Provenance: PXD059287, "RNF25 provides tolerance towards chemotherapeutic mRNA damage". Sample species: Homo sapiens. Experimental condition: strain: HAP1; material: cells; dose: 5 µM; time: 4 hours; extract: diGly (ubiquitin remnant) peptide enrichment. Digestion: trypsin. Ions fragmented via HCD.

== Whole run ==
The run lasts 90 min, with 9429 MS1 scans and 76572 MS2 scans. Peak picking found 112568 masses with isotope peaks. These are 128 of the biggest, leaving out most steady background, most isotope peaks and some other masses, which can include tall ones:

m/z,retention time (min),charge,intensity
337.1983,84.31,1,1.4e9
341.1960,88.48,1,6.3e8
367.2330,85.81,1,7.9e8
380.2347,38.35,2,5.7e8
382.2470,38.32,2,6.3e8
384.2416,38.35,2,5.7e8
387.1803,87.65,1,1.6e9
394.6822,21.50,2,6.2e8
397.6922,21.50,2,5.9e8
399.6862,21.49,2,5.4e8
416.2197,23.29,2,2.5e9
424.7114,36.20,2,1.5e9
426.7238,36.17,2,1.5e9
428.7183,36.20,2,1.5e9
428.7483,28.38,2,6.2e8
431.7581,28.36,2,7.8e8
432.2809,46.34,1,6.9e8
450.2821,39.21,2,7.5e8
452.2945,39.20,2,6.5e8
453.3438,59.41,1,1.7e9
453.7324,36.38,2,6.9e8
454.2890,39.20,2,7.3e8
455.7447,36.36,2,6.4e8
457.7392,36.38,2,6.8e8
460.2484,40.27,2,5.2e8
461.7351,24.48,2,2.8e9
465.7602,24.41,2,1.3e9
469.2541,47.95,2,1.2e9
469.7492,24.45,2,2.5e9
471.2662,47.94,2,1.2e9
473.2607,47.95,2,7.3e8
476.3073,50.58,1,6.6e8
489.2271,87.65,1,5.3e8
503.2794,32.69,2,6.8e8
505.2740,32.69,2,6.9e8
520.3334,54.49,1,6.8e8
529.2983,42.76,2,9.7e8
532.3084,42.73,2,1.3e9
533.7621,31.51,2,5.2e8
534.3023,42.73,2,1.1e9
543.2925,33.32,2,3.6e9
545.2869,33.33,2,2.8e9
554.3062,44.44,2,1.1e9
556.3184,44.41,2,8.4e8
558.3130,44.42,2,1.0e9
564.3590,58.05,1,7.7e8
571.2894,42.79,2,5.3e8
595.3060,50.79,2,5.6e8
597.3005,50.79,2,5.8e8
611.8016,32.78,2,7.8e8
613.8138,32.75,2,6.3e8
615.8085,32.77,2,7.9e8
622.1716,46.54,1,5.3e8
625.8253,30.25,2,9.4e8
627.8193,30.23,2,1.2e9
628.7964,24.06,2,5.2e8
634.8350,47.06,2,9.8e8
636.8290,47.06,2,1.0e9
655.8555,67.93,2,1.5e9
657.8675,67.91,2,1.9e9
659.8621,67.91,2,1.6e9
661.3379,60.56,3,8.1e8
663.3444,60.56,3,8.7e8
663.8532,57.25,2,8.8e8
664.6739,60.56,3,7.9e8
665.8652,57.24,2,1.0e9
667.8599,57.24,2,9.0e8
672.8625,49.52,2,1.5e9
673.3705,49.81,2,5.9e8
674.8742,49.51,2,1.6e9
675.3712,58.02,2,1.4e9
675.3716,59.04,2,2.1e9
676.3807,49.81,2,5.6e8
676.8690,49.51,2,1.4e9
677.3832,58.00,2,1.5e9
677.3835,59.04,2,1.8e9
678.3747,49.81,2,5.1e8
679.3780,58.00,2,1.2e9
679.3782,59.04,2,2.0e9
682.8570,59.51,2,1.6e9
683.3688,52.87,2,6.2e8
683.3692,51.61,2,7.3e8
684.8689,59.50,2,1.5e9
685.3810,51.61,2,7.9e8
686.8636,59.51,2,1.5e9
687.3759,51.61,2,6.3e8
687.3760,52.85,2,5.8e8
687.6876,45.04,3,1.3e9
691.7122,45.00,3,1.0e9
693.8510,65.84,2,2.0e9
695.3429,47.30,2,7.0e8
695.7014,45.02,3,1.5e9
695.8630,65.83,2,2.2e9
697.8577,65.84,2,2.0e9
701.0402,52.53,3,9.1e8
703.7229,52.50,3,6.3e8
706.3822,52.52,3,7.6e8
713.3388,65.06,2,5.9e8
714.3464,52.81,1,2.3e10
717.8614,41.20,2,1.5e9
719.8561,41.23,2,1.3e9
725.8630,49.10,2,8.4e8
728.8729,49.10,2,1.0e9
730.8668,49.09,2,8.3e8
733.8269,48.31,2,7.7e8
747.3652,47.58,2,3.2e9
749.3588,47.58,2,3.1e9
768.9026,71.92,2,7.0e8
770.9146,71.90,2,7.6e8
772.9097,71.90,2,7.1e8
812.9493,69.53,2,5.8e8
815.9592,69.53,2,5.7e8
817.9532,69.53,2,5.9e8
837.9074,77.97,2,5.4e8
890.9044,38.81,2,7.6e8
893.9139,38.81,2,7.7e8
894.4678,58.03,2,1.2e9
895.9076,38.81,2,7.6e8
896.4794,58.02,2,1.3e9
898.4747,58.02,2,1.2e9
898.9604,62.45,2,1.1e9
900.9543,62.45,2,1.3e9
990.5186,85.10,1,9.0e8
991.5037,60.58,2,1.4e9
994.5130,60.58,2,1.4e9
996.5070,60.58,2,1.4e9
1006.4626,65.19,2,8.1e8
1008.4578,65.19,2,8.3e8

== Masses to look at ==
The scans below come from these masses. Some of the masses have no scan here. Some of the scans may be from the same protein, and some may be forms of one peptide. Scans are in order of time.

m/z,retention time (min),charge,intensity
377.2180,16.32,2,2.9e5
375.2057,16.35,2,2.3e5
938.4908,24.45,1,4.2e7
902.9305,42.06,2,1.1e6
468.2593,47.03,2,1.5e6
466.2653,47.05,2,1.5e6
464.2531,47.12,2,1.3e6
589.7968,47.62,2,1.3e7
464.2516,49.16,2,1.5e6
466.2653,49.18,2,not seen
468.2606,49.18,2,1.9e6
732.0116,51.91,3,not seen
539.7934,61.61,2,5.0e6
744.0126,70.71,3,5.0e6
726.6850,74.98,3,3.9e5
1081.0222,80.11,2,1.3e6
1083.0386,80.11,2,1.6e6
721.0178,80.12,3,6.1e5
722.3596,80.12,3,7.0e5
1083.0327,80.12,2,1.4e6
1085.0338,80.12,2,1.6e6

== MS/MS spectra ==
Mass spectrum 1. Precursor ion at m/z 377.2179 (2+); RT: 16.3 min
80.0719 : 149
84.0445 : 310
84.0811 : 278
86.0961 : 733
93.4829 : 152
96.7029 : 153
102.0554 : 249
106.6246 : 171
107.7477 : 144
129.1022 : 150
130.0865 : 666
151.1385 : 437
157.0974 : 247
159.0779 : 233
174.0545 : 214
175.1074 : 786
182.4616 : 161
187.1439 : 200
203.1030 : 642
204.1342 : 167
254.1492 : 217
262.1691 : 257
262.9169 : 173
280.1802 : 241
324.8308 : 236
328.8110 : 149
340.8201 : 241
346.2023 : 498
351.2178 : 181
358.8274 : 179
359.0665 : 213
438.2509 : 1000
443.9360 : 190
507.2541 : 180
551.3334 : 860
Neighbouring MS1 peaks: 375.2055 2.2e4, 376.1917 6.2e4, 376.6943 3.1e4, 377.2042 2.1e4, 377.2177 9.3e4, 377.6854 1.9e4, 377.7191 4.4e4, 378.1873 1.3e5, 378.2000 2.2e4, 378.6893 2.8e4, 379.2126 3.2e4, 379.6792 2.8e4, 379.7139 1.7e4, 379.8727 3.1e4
Peptide: TTISAEK(+4.03)
P(correct): 99%
Also possible: none
Fragment ions:
| m/z | ion |
|---|---|
| 438.25 | y4+ |
| 551.33 | y5+ |
| 175.11 | a2+ |
| 86.10 | immonium L/I |
| 203.10 | b2+ |
| 151.14 | y1+ |
| 84.04 | immonium E-H2O |
| 262.17 | y2-H2O+ |
| 102.06 | immonium E |
| 280.18 | y2+ |
| 159.08 | int(SA) |
| 351.22 | y3+ |

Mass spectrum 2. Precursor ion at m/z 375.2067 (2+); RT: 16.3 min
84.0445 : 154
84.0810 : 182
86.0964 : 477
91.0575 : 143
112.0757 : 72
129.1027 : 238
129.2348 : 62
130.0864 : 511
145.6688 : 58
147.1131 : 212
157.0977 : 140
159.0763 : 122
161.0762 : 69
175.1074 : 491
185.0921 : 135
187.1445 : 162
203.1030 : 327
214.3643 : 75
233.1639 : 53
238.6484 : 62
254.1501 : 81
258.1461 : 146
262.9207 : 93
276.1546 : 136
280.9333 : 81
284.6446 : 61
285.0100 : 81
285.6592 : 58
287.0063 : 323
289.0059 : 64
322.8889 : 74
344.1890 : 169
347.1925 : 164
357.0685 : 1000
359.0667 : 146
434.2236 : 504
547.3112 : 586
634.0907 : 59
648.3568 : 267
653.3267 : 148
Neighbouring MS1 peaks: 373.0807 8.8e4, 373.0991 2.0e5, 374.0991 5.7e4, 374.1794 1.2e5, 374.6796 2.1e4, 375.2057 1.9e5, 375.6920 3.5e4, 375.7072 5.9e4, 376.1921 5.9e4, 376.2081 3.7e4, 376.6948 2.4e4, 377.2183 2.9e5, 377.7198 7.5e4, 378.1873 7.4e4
Against scan 1, this peptide measures about 4.02 Da lighter. The peaks in common include scan 1's b2+. Moved by the same mass: scan 1's y1+ to 147.11, y2+ to 276.15, y3+ to 347.19, y4+ to 434.22, y5+ to 547.31.
Peptide: TTISAEK
P(correct): 99%
Also possible: none
Fragment ions:
| m/z | ion |
|---|---|
| 547.31 | y5+ |
| 130.09 | y1-NH3+ |
| 434.22 | y4+ |
| 175.11 | a2+ |
| 86.10 | immonium L/I |
| 203.10 | b2+ |
| 648.36 | y6+ |
| 129.10 | y1-H2O+ |
| 147.11 | y1+ |
| 84.08 | immonium K-NH3 |
| 347.19 | y3+ |
| 84.04 | immonium E-H2O |
| 258.15 | y2-H2O+ |
| 276.15 | y2+ |
| 185.09 | b2-H2O+ |
| 159.08 | int(SA) |

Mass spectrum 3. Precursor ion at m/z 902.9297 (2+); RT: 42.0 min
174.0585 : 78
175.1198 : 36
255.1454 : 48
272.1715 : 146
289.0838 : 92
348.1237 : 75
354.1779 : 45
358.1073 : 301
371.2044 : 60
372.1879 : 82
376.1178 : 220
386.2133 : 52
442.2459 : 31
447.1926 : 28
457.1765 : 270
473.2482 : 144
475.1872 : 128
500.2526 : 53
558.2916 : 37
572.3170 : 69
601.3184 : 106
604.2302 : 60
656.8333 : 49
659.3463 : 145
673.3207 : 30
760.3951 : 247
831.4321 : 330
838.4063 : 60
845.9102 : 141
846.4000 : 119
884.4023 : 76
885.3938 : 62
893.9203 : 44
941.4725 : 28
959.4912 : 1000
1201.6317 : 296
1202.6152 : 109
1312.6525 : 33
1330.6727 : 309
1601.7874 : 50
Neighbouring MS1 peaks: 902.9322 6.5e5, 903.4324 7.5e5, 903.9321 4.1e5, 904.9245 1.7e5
Peptide: (+42.01)-MDSVEK(+114.04)GAATSVSNPR
P(correct): 99%
Also possible: none
Fragment ions:
| m/z | ion |
|---|---|
| 959.49 | y10+ |
| 831.43 | y8+ |
| 1330.67 | y12+ |
| 358.11 | b3-H2O+ |
| 1201.63 | y11+ |
| 457.18 | b4-H2O+ |
| 760.40 | y7+ |
| 376.12 | b3+ |
| 272.17 | y2+ |
| 659.35 | y6+ |
| 473.25 | y4+ |
| 475.19 | b4+ |
| 601.32 | y11++ |
| 289.08 | b2+ |
| 372.19 | int(EK(+114.04)) |
| 174.06 | b1+ |
| 348.12 | a3+ |
| 572.32 | y5+ |
| 604.23 | b5+ |
| 371.20 | int(K(+114.04)GA) |
| 386.21 | y3+ |
| 656.83 | y12-H2O++ |
| 255.15 | y2-NH3+ |
| 354.18 | int(EK(+114.04)-H2O) |
| 893.92 | precursor-H2O++ |
| 558.29 | int(SVEK(+114.04)) |
| 175.12 | y1+ |
| 1312.65 | y12-H2O+ |
| 447.19 | a4+ |
| 941.47 | y10-H2O+ |

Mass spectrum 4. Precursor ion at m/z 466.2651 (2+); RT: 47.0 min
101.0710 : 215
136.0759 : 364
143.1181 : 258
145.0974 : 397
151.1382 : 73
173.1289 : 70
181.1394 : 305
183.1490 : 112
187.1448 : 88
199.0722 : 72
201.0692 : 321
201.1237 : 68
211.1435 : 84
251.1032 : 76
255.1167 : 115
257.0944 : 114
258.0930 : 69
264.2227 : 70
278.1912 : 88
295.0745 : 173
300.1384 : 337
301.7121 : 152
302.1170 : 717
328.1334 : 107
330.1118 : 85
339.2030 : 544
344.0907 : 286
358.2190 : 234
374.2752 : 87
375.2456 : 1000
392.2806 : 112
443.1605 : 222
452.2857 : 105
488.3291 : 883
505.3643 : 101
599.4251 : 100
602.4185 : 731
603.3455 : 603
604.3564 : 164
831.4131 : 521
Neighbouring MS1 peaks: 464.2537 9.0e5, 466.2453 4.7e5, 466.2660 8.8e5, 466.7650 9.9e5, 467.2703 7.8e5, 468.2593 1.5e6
Peptide: TC[+125.0477]PIQIK[+4.0251]
P(correct): 80%
Also possible: none
Fragment ions:
| m/z | ion |
|---|---|
| 602.42 | y5+ |
| 302.12 | a2+ |
| 339.20 | int(PIQ) |
| 101.07 | immonium Q |
| 301.71 | y5++ |
| 392.28 | y3+ |
| 452.29 | int(PIQI) |
| 505.36 | y4+ |
| 330.11 | b2+ |
| 151.14 | y1+ |
| 264.22 | y2+ |

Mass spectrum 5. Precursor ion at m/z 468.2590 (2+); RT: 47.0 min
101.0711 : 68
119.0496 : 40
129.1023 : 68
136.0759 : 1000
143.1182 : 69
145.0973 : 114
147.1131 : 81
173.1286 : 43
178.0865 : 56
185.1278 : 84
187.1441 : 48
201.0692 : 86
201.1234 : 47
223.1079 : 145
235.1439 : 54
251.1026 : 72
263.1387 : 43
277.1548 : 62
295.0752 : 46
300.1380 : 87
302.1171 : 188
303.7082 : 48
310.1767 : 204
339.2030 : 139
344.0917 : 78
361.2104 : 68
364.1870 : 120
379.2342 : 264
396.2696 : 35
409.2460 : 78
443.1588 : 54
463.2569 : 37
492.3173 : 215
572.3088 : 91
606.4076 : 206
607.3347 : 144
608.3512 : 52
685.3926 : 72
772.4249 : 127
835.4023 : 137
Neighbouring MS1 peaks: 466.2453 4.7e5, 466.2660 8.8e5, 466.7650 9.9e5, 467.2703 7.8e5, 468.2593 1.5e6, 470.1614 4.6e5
Peptide: none found

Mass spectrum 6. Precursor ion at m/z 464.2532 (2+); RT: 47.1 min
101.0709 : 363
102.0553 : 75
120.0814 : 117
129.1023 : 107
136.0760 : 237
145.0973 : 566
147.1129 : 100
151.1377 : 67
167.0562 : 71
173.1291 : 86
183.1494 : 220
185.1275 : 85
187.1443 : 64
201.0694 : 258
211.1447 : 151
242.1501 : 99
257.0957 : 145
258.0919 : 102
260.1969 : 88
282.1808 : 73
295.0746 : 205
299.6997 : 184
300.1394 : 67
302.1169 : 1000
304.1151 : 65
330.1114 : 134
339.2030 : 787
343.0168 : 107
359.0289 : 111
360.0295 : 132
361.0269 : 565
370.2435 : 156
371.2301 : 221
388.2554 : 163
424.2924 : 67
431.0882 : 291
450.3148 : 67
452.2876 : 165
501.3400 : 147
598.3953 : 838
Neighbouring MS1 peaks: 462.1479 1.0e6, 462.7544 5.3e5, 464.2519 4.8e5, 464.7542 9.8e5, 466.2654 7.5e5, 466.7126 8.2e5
Peptide: TC[+125.0477]PIQIK
P(correct): 90%
Also possible: none
Fragment ions:
| m/z | ion |
|---|---|
| 302.12 | a2+ |
| 598.40 | y5+ |
| 339.20 | int(PIQ) |
| 101.07 | immonium Q |
| 371.23 | y3-NH3+ |
| 299.70 | y5++ |
| 452.29 | int(PIQI) |
| 388.26 | y3+ |
| 370.24 | y3-H2O+ |
| 501.34 | y4+ |
| 330.11 | b2+ |
| 129.10 | y1-H2O+ |
| 147.11 | y1+ |
| 260.20 | y2+ |

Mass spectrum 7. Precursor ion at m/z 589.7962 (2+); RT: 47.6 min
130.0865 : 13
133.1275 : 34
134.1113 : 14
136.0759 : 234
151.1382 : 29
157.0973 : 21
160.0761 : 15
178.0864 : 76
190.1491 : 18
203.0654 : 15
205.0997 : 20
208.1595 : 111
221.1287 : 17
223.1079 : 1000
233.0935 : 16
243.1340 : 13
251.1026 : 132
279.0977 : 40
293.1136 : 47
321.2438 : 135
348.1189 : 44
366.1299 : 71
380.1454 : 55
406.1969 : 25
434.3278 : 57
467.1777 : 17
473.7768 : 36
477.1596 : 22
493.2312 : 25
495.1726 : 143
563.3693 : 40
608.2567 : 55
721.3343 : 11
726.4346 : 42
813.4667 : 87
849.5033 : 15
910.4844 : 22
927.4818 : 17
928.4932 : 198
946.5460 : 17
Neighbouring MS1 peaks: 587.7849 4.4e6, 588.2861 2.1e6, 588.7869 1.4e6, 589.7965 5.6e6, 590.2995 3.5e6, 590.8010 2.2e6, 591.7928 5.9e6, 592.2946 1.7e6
Peptide: SYDSYEILGK(+4.03)
P(correct): 99%
Also possible: none
Fragment ions:
| m/z | ion |
|---|---|
| 223.11 | a2+ |
| 136.08 | immonium Y |
| 928.49 | y8+ |
| 495.17 | int(DSYE) |
| 321.24 | y3+ |
| 251.10 | b2+ |
| 208.16 | y2+ |
| 813.47 | y7+ |
| 366.13 | b3+ |
| 434.33 | y4+ |
| 380.15 | int(SYE) |
| 293.11 | int(YE) |
| 348.12 | b3-H2O+ |
| 726.43 | y6+ |
| 563.37 | y5+ |
| 279.10 | int(YD) |
| 133.13 | y1-H2O+ |
| 151.14 | y1+ |
| 406.20 | int(YEI) |
| 493.23 | int(SYEI) |
| 910.48 | y8-H2O+ |
| 190.15 | y2-H2O+ |
| 233.09 | b2-H2O+ |
| 203.07 | int(DS) |
| 134.11 | y1-NH3+ |
| 243.13 | int(EI) |

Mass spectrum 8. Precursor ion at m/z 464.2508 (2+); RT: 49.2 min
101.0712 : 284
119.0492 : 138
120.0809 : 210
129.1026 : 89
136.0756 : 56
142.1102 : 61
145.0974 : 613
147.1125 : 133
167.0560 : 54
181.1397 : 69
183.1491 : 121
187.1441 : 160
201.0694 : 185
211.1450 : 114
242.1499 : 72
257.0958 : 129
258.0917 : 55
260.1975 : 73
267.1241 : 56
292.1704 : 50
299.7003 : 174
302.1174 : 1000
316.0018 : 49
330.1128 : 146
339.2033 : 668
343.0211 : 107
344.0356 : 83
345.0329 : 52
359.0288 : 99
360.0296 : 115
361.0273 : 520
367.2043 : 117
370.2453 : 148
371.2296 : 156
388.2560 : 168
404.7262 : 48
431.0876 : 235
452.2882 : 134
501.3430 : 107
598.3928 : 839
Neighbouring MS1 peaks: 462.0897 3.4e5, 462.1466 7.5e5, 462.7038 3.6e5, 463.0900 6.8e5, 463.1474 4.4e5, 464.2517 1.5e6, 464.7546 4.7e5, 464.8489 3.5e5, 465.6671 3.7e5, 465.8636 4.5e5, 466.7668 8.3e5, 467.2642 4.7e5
Same precursor as scan 6, but 2 min later. The peaks in common include that scan's b2+, y1+, y2+, y3+, y4+, y5+ and y5++.
Peptide: TC[+125.0477]PIQIK
P(correct): 90%
Also possible: none
Fragment ions:
| m/z | ion |
|---|---|
| 302.12 | a2+ |
| 598.39 | y5+ |
| 339.20 | int(PIQ) |
| 101.07 | immonium Q |
| 299.70 | y5++ |
| 388.26 | y3+ |
| 371.23 | y3-NH3+ |
| 370.25 | y3-H2O+ |
| 330.11 | b2+ |
| 452.29 | int(PIQI) |
| 147.11 | y1+ |
| 501.34 | y4+ |
| 129.10 | y1-H2O+ |
| 260.20 | y2+ |

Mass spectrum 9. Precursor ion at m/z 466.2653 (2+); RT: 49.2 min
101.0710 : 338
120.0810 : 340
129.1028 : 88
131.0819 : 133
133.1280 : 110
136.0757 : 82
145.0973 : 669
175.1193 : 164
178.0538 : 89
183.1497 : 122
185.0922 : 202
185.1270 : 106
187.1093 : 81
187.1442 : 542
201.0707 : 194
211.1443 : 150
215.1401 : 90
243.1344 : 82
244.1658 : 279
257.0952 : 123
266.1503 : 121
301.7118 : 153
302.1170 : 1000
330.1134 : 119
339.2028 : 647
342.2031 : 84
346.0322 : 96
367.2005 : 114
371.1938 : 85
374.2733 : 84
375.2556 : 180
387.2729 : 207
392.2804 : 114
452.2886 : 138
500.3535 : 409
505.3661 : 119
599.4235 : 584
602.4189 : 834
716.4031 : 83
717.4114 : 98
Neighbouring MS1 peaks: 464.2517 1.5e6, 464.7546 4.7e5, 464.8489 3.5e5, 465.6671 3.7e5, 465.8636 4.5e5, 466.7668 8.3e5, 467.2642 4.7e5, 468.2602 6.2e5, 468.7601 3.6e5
Peptide: TC[+125.0477]PIQIK[+4.0251]
P(correct): 45%
Also possible: none
Fragment ions:
| m/z | ion |
|---|---|
| 302.12 | a2+ |
| 602.42 | y5+ |
| 339.20 | int(PIQ) |
| 101.07 | immonium Q |
| 375.26 | y3-NH3+ |
| 301.71 | y5++ |
| 452.29 | int(PIQI) |
| 505.37 | y4+ |
| 330.11 | b2+ |
| 392.28 | y3+ |
| 133.13 | y1-H2O+ |
| 374.27 | y3-H2O+ |

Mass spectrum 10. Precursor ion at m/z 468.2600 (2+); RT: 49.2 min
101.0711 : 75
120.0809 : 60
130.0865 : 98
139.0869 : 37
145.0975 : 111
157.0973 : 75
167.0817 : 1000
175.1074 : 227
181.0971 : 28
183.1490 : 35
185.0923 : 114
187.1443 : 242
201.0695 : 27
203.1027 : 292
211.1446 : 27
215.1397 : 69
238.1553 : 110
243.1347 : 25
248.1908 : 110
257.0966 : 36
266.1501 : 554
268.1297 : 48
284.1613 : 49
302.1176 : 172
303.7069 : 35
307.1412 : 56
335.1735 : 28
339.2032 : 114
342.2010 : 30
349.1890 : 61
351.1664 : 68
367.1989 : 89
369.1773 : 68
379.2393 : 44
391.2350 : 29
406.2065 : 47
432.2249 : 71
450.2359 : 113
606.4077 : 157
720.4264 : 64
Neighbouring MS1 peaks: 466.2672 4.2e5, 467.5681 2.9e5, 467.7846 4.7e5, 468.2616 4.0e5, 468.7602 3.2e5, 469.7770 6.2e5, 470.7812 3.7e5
Peptide: unknown

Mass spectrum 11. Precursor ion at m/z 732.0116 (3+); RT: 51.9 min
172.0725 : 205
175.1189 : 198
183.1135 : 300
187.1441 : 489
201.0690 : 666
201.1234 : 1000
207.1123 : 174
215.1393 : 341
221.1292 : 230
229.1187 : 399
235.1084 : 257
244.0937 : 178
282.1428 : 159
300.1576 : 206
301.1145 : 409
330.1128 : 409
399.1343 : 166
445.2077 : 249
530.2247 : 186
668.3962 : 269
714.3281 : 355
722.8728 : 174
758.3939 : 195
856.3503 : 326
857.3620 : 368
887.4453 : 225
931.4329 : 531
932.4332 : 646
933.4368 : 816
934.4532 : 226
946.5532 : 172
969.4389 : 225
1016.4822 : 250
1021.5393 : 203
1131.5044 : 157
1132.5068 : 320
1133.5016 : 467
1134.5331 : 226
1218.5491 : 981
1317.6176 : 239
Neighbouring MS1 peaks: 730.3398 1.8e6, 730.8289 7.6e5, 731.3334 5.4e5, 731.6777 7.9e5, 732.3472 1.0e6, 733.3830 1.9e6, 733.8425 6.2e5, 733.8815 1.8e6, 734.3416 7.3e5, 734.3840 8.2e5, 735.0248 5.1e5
Peptide: EVAYLGNEVSDEEC[+125.0477]LK[+114.0429]R isolated at M+1
P(correct): 90%
Also possible: none
Fragment ions:
| m/z | ion |
|---|---|
| 201.12 | a2+ |
| 1218.55 | y8+ |
| 301.11 | int(GNE) |
| 229.12 | b2+ |
| 1132.51 | y7+ isotope |
| 1016.48 | y6+ |
| 445.21 | b4-H2O+ |
| 1317.62 | y9+ |
| 887.45 | y5+ |
| 300.16 | b3+ |
| 175.12 | y1+ |
| 758.39 | y4+ |
| 282.14 | b3-H2O+ |
| 1131.50 | y7+ |

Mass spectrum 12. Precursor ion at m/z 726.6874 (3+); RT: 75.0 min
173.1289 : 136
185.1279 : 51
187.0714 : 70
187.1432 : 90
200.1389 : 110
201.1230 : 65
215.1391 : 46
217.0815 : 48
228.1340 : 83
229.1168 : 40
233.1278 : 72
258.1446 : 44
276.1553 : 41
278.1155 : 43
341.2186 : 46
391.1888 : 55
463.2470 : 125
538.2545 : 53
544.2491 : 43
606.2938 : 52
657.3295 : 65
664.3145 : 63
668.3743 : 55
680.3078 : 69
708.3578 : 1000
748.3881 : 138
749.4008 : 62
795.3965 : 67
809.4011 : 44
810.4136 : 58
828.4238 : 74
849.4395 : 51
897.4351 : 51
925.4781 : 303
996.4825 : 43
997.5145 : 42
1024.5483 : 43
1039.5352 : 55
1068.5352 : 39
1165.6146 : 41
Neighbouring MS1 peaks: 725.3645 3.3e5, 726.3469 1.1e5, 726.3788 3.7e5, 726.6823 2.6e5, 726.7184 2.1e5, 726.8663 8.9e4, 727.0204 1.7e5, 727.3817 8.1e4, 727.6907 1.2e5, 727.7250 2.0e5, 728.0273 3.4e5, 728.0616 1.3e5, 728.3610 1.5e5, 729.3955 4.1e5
Peptide: SLQNYIMPYAM(+15.99)TPIFDEK isolated at M+1
P(correct): 98%
Also possible: none
Fragment ions:
| m/z | ion |
|---|---|
| 748.39 | y6+ |
| 173.13 | a2+ |
| 201.12 | b2+ |
| 664.31 | y11++ |
| 391.19 | y3+ |
| 538.25 | y4+ |
| 606.29 | b5+ |
| 849.44 | y7+ |
| 258.14 | y2-H2O+ |
| 996.48 | y8+ |
| 276.16 | y2+ |

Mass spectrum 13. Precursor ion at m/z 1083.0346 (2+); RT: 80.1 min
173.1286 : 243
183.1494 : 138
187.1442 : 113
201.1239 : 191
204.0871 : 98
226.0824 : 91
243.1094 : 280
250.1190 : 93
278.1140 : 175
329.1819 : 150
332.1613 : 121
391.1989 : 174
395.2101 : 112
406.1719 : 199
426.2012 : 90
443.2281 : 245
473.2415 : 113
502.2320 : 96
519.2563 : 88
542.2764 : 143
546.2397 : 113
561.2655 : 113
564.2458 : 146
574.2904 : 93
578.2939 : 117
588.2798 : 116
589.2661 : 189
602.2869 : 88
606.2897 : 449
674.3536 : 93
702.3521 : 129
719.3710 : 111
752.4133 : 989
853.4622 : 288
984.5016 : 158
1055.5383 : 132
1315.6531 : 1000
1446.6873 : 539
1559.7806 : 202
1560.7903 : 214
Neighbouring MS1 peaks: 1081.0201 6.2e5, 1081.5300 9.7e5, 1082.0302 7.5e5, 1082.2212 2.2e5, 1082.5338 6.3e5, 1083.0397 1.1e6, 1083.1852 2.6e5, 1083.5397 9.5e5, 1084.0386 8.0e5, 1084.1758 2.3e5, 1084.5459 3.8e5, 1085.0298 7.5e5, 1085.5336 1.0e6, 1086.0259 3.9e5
Peptide: SLQNYIMPYAMTPIFDEK(+4.03)
P(correct): 99%
Also possible: none
Fragment ions:
| m/z | ion |
|---|---|
| 1315.65 | y11+ |
| 752.41 | y6+ |
| 1446.69 | y12+ |
| 606.29 | b5+ |
| 853.46 | y7+ |
| 243.11 | int(QN) |
| 443.23 | b4+ |
| 173.13 | a2+ |
| 1560.79 | y13+ isotope |
| 1559.78 | y13+ |
| 406.17 | int(QNY) |
| 201.12 | b2+ |
| 589.27 | b5-NH3+ |
| 278.11 | int(NY) |
| 391.20 | int(NYI) |
| 984.50 | y8+ |
| 329.18 | b3+ |
| 564.25 | int(PYAMT) |
| 542.28 | y4+ |
| 1055.54 | y9+ |
| 702.35 | b6-NH3+ |
| 332.16 | int(PYA) |
| 578.29 | a5+ |
| 588.28 | b5-H2O+ |
| 473.24 | int(PIFD) |
| 395.21 | y3+ |
| 719.37 | b6+ |
| 250.12 | int(NY-CO) |
| 426.20 | b4-NH3+ |
| 519.26 | int(LQNY) |
| 602.29 | int(PIFDE) |

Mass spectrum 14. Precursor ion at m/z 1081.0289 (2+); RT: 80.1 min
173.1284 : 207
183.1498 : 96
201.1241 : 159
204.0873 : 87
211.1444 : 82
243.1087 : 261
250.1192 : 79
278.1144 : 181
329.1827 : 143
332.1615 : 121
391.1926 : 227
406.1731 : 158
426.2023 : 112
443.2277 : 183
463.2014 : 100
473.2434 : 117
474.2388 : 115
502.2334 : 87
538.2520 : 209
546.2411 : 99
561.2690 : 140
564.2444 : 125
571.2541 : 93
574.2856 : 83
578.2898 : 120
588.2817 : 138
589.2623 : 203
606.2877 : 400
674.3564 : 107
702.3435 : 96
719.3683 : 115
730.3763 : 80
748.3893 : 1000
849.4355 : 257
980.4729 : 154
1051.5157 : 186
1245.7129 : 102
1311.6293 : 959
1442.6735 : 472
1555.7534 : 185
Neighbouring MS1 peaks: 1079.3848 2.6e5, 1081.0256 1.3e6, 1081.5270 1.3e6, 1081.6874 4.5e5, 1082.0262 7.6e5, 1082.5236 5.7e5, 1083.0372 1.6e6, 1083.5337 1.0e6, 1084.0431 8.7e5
Against scan 13, the neutral mass is about 4.01 Da lighter. Shared peaks include scan 13's b2+, b3+, b4+, b5+ and b6+. Shifted by that mass: that scan's y4+ to 538.25, y6+ to 748.39, y7+ to 849.44, y8+ to 980.47, y9+ to 1051.52.
Peptide: SLQNYIMPYAMTPIFDEK
P(correct): 99%
Also possible: none
Fragment ions:
| m/z | ion |
|---|---|
| 748.39 | y6+ |
| 1311.63 | y11+ |
| 1442.67 | y12+ |
| 606.29 | b5+ |
| 243.11 | int(QN) |
| 849.44 | y7+ |
| 538.25 | y4+ |
| 173.13 | a2+ |
| 589.26 | b5-NH3+ |
| 1051.52 | y9+ |
| 1555.75 | y13+ |
| 443.23 | b4+ |
| 278.11 | int(NY) |
| 201.12 | b2+ |
| 406.17 | int(QNY) |
| 980.47 | y8+ |
| 329.18 | b3+ |
| 588.28 | b5-H2O+ |
| 332.16 | int(PYA) |
| 473.24 | int(PIFD) |
| 719.37 | b6+ |
| 426.20 | b4-NH3+ |
| 463.20 | int(MPYA) |
| 702.34 | b6-NH3+ |
| 183.15 | int(PI-CO) |
| 211.14 | int(PI) |
| 730.38 | y6-H2O+ |
| 250.12 | int(NY-CO) |

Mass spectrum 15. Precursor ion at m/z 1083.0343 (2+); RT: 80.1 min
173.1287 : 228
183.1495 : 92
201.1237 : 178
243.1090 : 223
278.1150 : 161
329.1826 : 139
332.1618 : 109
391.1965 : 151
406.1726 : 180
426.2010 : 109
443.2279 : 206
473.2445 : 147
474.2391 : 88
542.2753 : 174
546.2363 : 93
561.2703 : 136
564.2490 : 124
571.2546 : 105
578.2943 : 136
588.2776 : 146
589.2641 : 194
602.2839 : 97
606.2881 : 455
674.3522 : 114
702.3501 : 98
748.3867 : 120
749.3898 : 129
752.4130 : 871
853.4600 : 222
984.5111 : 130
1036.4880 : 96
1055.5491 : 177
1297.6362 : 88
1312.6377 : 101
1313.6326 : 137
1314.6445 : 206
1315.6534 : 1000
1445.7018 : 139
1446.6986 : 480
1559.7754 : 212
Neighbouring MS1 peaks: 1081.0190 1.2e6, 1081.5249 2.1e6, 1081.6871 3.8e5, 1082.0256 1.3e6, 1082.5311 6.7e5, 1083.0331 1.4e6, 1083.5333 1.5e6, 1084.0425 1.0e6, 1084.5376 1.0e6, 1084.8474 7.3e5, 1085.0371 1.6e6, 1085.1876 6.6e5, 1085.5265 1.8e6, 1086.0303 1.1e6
Same precursor as scan 13 and at about the same time. Shared peaks include scan 13's y4+, y6+, y7+, y8+, y9+, y11+, y12+ and y13+.
Peptide: SLQNYIMPYAMTPIFDEK(+4.03)
P(correct): 99%
Also possible: none
Fragment ions:
| m/z | ion |
|---|---|
| 1315.65 | y11+ |
| 752.41 | y6+ |
| 1446.70 | y12+ |
| 606.29 | b5+ |
| 173.13 | a2+ |
| 243.11 | int(QN) |
| 853.46 | y7+ |
| 1559.78 | y13+ |
| 443.23 | b4+ |
| 589.26 | b5-NH3+ |
| 406.17 | int(QNY) |
| 201.12 | b2+ |
| 1055.55 | y9+ |
| 542.28 | y4+ |
| 278.12 | int(NY) |
| 391.20 | int(NYI) |
| 588.28 | b5-H2O+ |
| 329.18 | b3+ |
| 578.29 | a5+ |
| 984.51 | y8+ |
| 564.25 | int(PYAMT) |
| 426.20 | b4-NH3+ |
| 332.16 | int(PYA) |
| 702.35 | b6-NH3+ |
| 602.28 | int(PIFDE) |
| 1297.64 | y11-H2O+ |

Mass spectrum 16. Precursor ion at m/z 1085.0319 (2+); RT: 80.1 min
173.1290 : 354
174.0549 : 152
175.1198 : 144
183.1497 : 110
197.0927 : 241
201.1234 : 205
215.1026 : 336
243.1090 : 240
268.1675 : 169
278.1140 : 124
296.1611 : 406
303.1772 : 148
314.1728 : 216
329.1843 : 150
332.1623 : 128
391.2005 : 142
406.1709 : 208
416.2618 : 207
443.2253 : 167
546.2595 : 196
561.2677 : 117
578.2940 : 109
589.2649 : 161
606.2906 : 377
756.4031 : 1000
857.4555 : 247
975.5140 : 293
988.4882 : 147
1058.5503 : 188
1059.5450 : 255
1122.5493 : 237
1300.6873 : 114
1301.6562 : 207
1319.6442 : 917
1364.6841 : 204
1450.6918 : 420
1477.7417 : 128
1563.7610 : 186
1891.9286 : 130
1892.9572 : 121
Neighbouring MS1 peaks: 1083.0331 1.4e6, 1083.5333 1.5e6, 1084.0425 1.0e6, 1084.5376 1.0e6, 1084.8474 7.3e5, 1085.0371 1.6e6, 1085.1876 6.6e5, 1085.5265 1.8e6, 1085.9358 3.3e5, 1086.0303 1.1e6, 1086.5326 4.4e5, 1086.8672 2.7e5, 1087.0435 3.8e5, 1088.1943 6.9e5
Relative to scan 14, this peptide measures about 8.01 Da heavier. Recurring here: scan 14's b2+, b3+, b4+ and b5+. Shifted by that mass: that scan's y4+ to 546.26, y6+ to 756.40, y7+ to 857.46, y8+ to 988.49, y9+ to 1059.55.
Peptide: SLQNYIMPYAMTPIFDEK(+8.01)
P(correct): 99%
Also possible: none
Fragment ions:
| m/z | ion |
|---|---|
| 756.40 | y6+ |
| 1319.64 | y11+ |
| 1450.69 | y12+ |
| 606.29 | b5+ |
| 173.13 | a2+ |
| 1059.55 | y9+ |
| 857.46 | y7+ |
| 243.11 | int(QN) |
| 406.17 | int(QNY) |
| 1301.66 | y11-H2O+ |
| 201.12 | b2+ |
| 546.26 | y4+ |
| 1563.76 | y13+ |
| 443.23 | b4+ |
| 589.26 | b5-NH3+ |
| 329.18 | b3+ |
| 988.49 | y8+ |
| 391.20 | int(NYI) |
| 332.16 | int(PYA) |
| 278.11 | int(NY) |
| 578.29 | a5+ |

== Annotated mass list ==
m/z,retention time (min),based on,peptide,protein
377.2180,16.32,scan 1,TTISAEK(+4.03),UTP20
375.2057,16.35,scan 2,TTISAEK,UTP20
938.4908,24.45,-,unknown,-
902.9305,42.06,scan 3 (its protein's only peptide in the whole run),(+42.01)-MDSVEK(+114.04)GAATSVSNPR,CMAS (rests on one peptide)
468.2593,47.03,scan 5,unknown,-
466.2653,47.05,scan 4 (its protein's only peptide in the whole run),TC[+125.0477]PIQIK[+4.0251] (uncertain),"TP63 (or a close relative), if the peptide is right (rests on one peptide)"
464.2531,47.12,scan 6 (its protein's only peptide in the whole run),TC[+125.0477]PIQIK,TP63 (or a close relative) (rests on one peptide)
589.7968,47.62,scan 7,SYDSYEILGK(+4.03),UTP20
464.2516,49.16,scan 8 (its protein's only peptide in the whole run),TC[+125.0477]PIQIK,TP63 (or a close relative) (rests on one peptide)
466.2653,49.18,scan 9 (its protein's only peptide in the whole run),TC[+125.0477]PIQIK[+4.0251] (only a guess),"TP63 (or a close relative), if the peptide is right (rests on one peptide)"
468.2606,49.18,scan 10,unknown,-
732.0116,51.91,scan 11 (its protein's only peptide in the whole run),EVAYLGNEVSDEEC[+125.0477]LK[+114.0429]R isolated at M+1,CMAS (rests on one peptide)
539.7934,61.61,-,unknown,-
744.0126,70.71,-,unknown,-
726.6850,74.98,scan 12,SLQNYIMPYAM(+15.99)TPIFDEK isolated at M+1,UTP20
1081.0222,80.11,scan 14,SLQNYIMPYAMTPIFDEK,UTP20
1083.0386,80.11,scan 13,SLQNYIMPYAMTPIFDEK(+4.03),UTP20
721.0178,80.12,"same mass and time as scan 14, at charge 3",SLQNYIMPYAMTPIFDEK,UTP20
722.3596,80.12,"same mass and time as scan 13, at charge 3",SLQNYIMPYAMTPIFDEK(+4.03),UTP20
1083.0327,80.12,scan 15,SLQNYIMPYAMTPIFDEK(+4.03),UTP20
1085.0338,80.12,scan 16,SLQNYIMPYAMTPIFDEK(+8.01),UTP20

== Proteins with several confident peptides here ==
- Scans 1, 2, 7, 12, 13, 14, 15 and 16: 3 peptides of Small subunit processome component 20 homolog (UTP20, O75691). These scans cover residues 1313-1319, 1608-1625 and 1961-1970 of its 2785 residues.
- Scans 3 and 11: 2 peptides of N-acylneuraminate cytidylyltransferase (CMAS, Q8NFW8). These scans cover residues 1-16 and 367-383 of its 434 residues.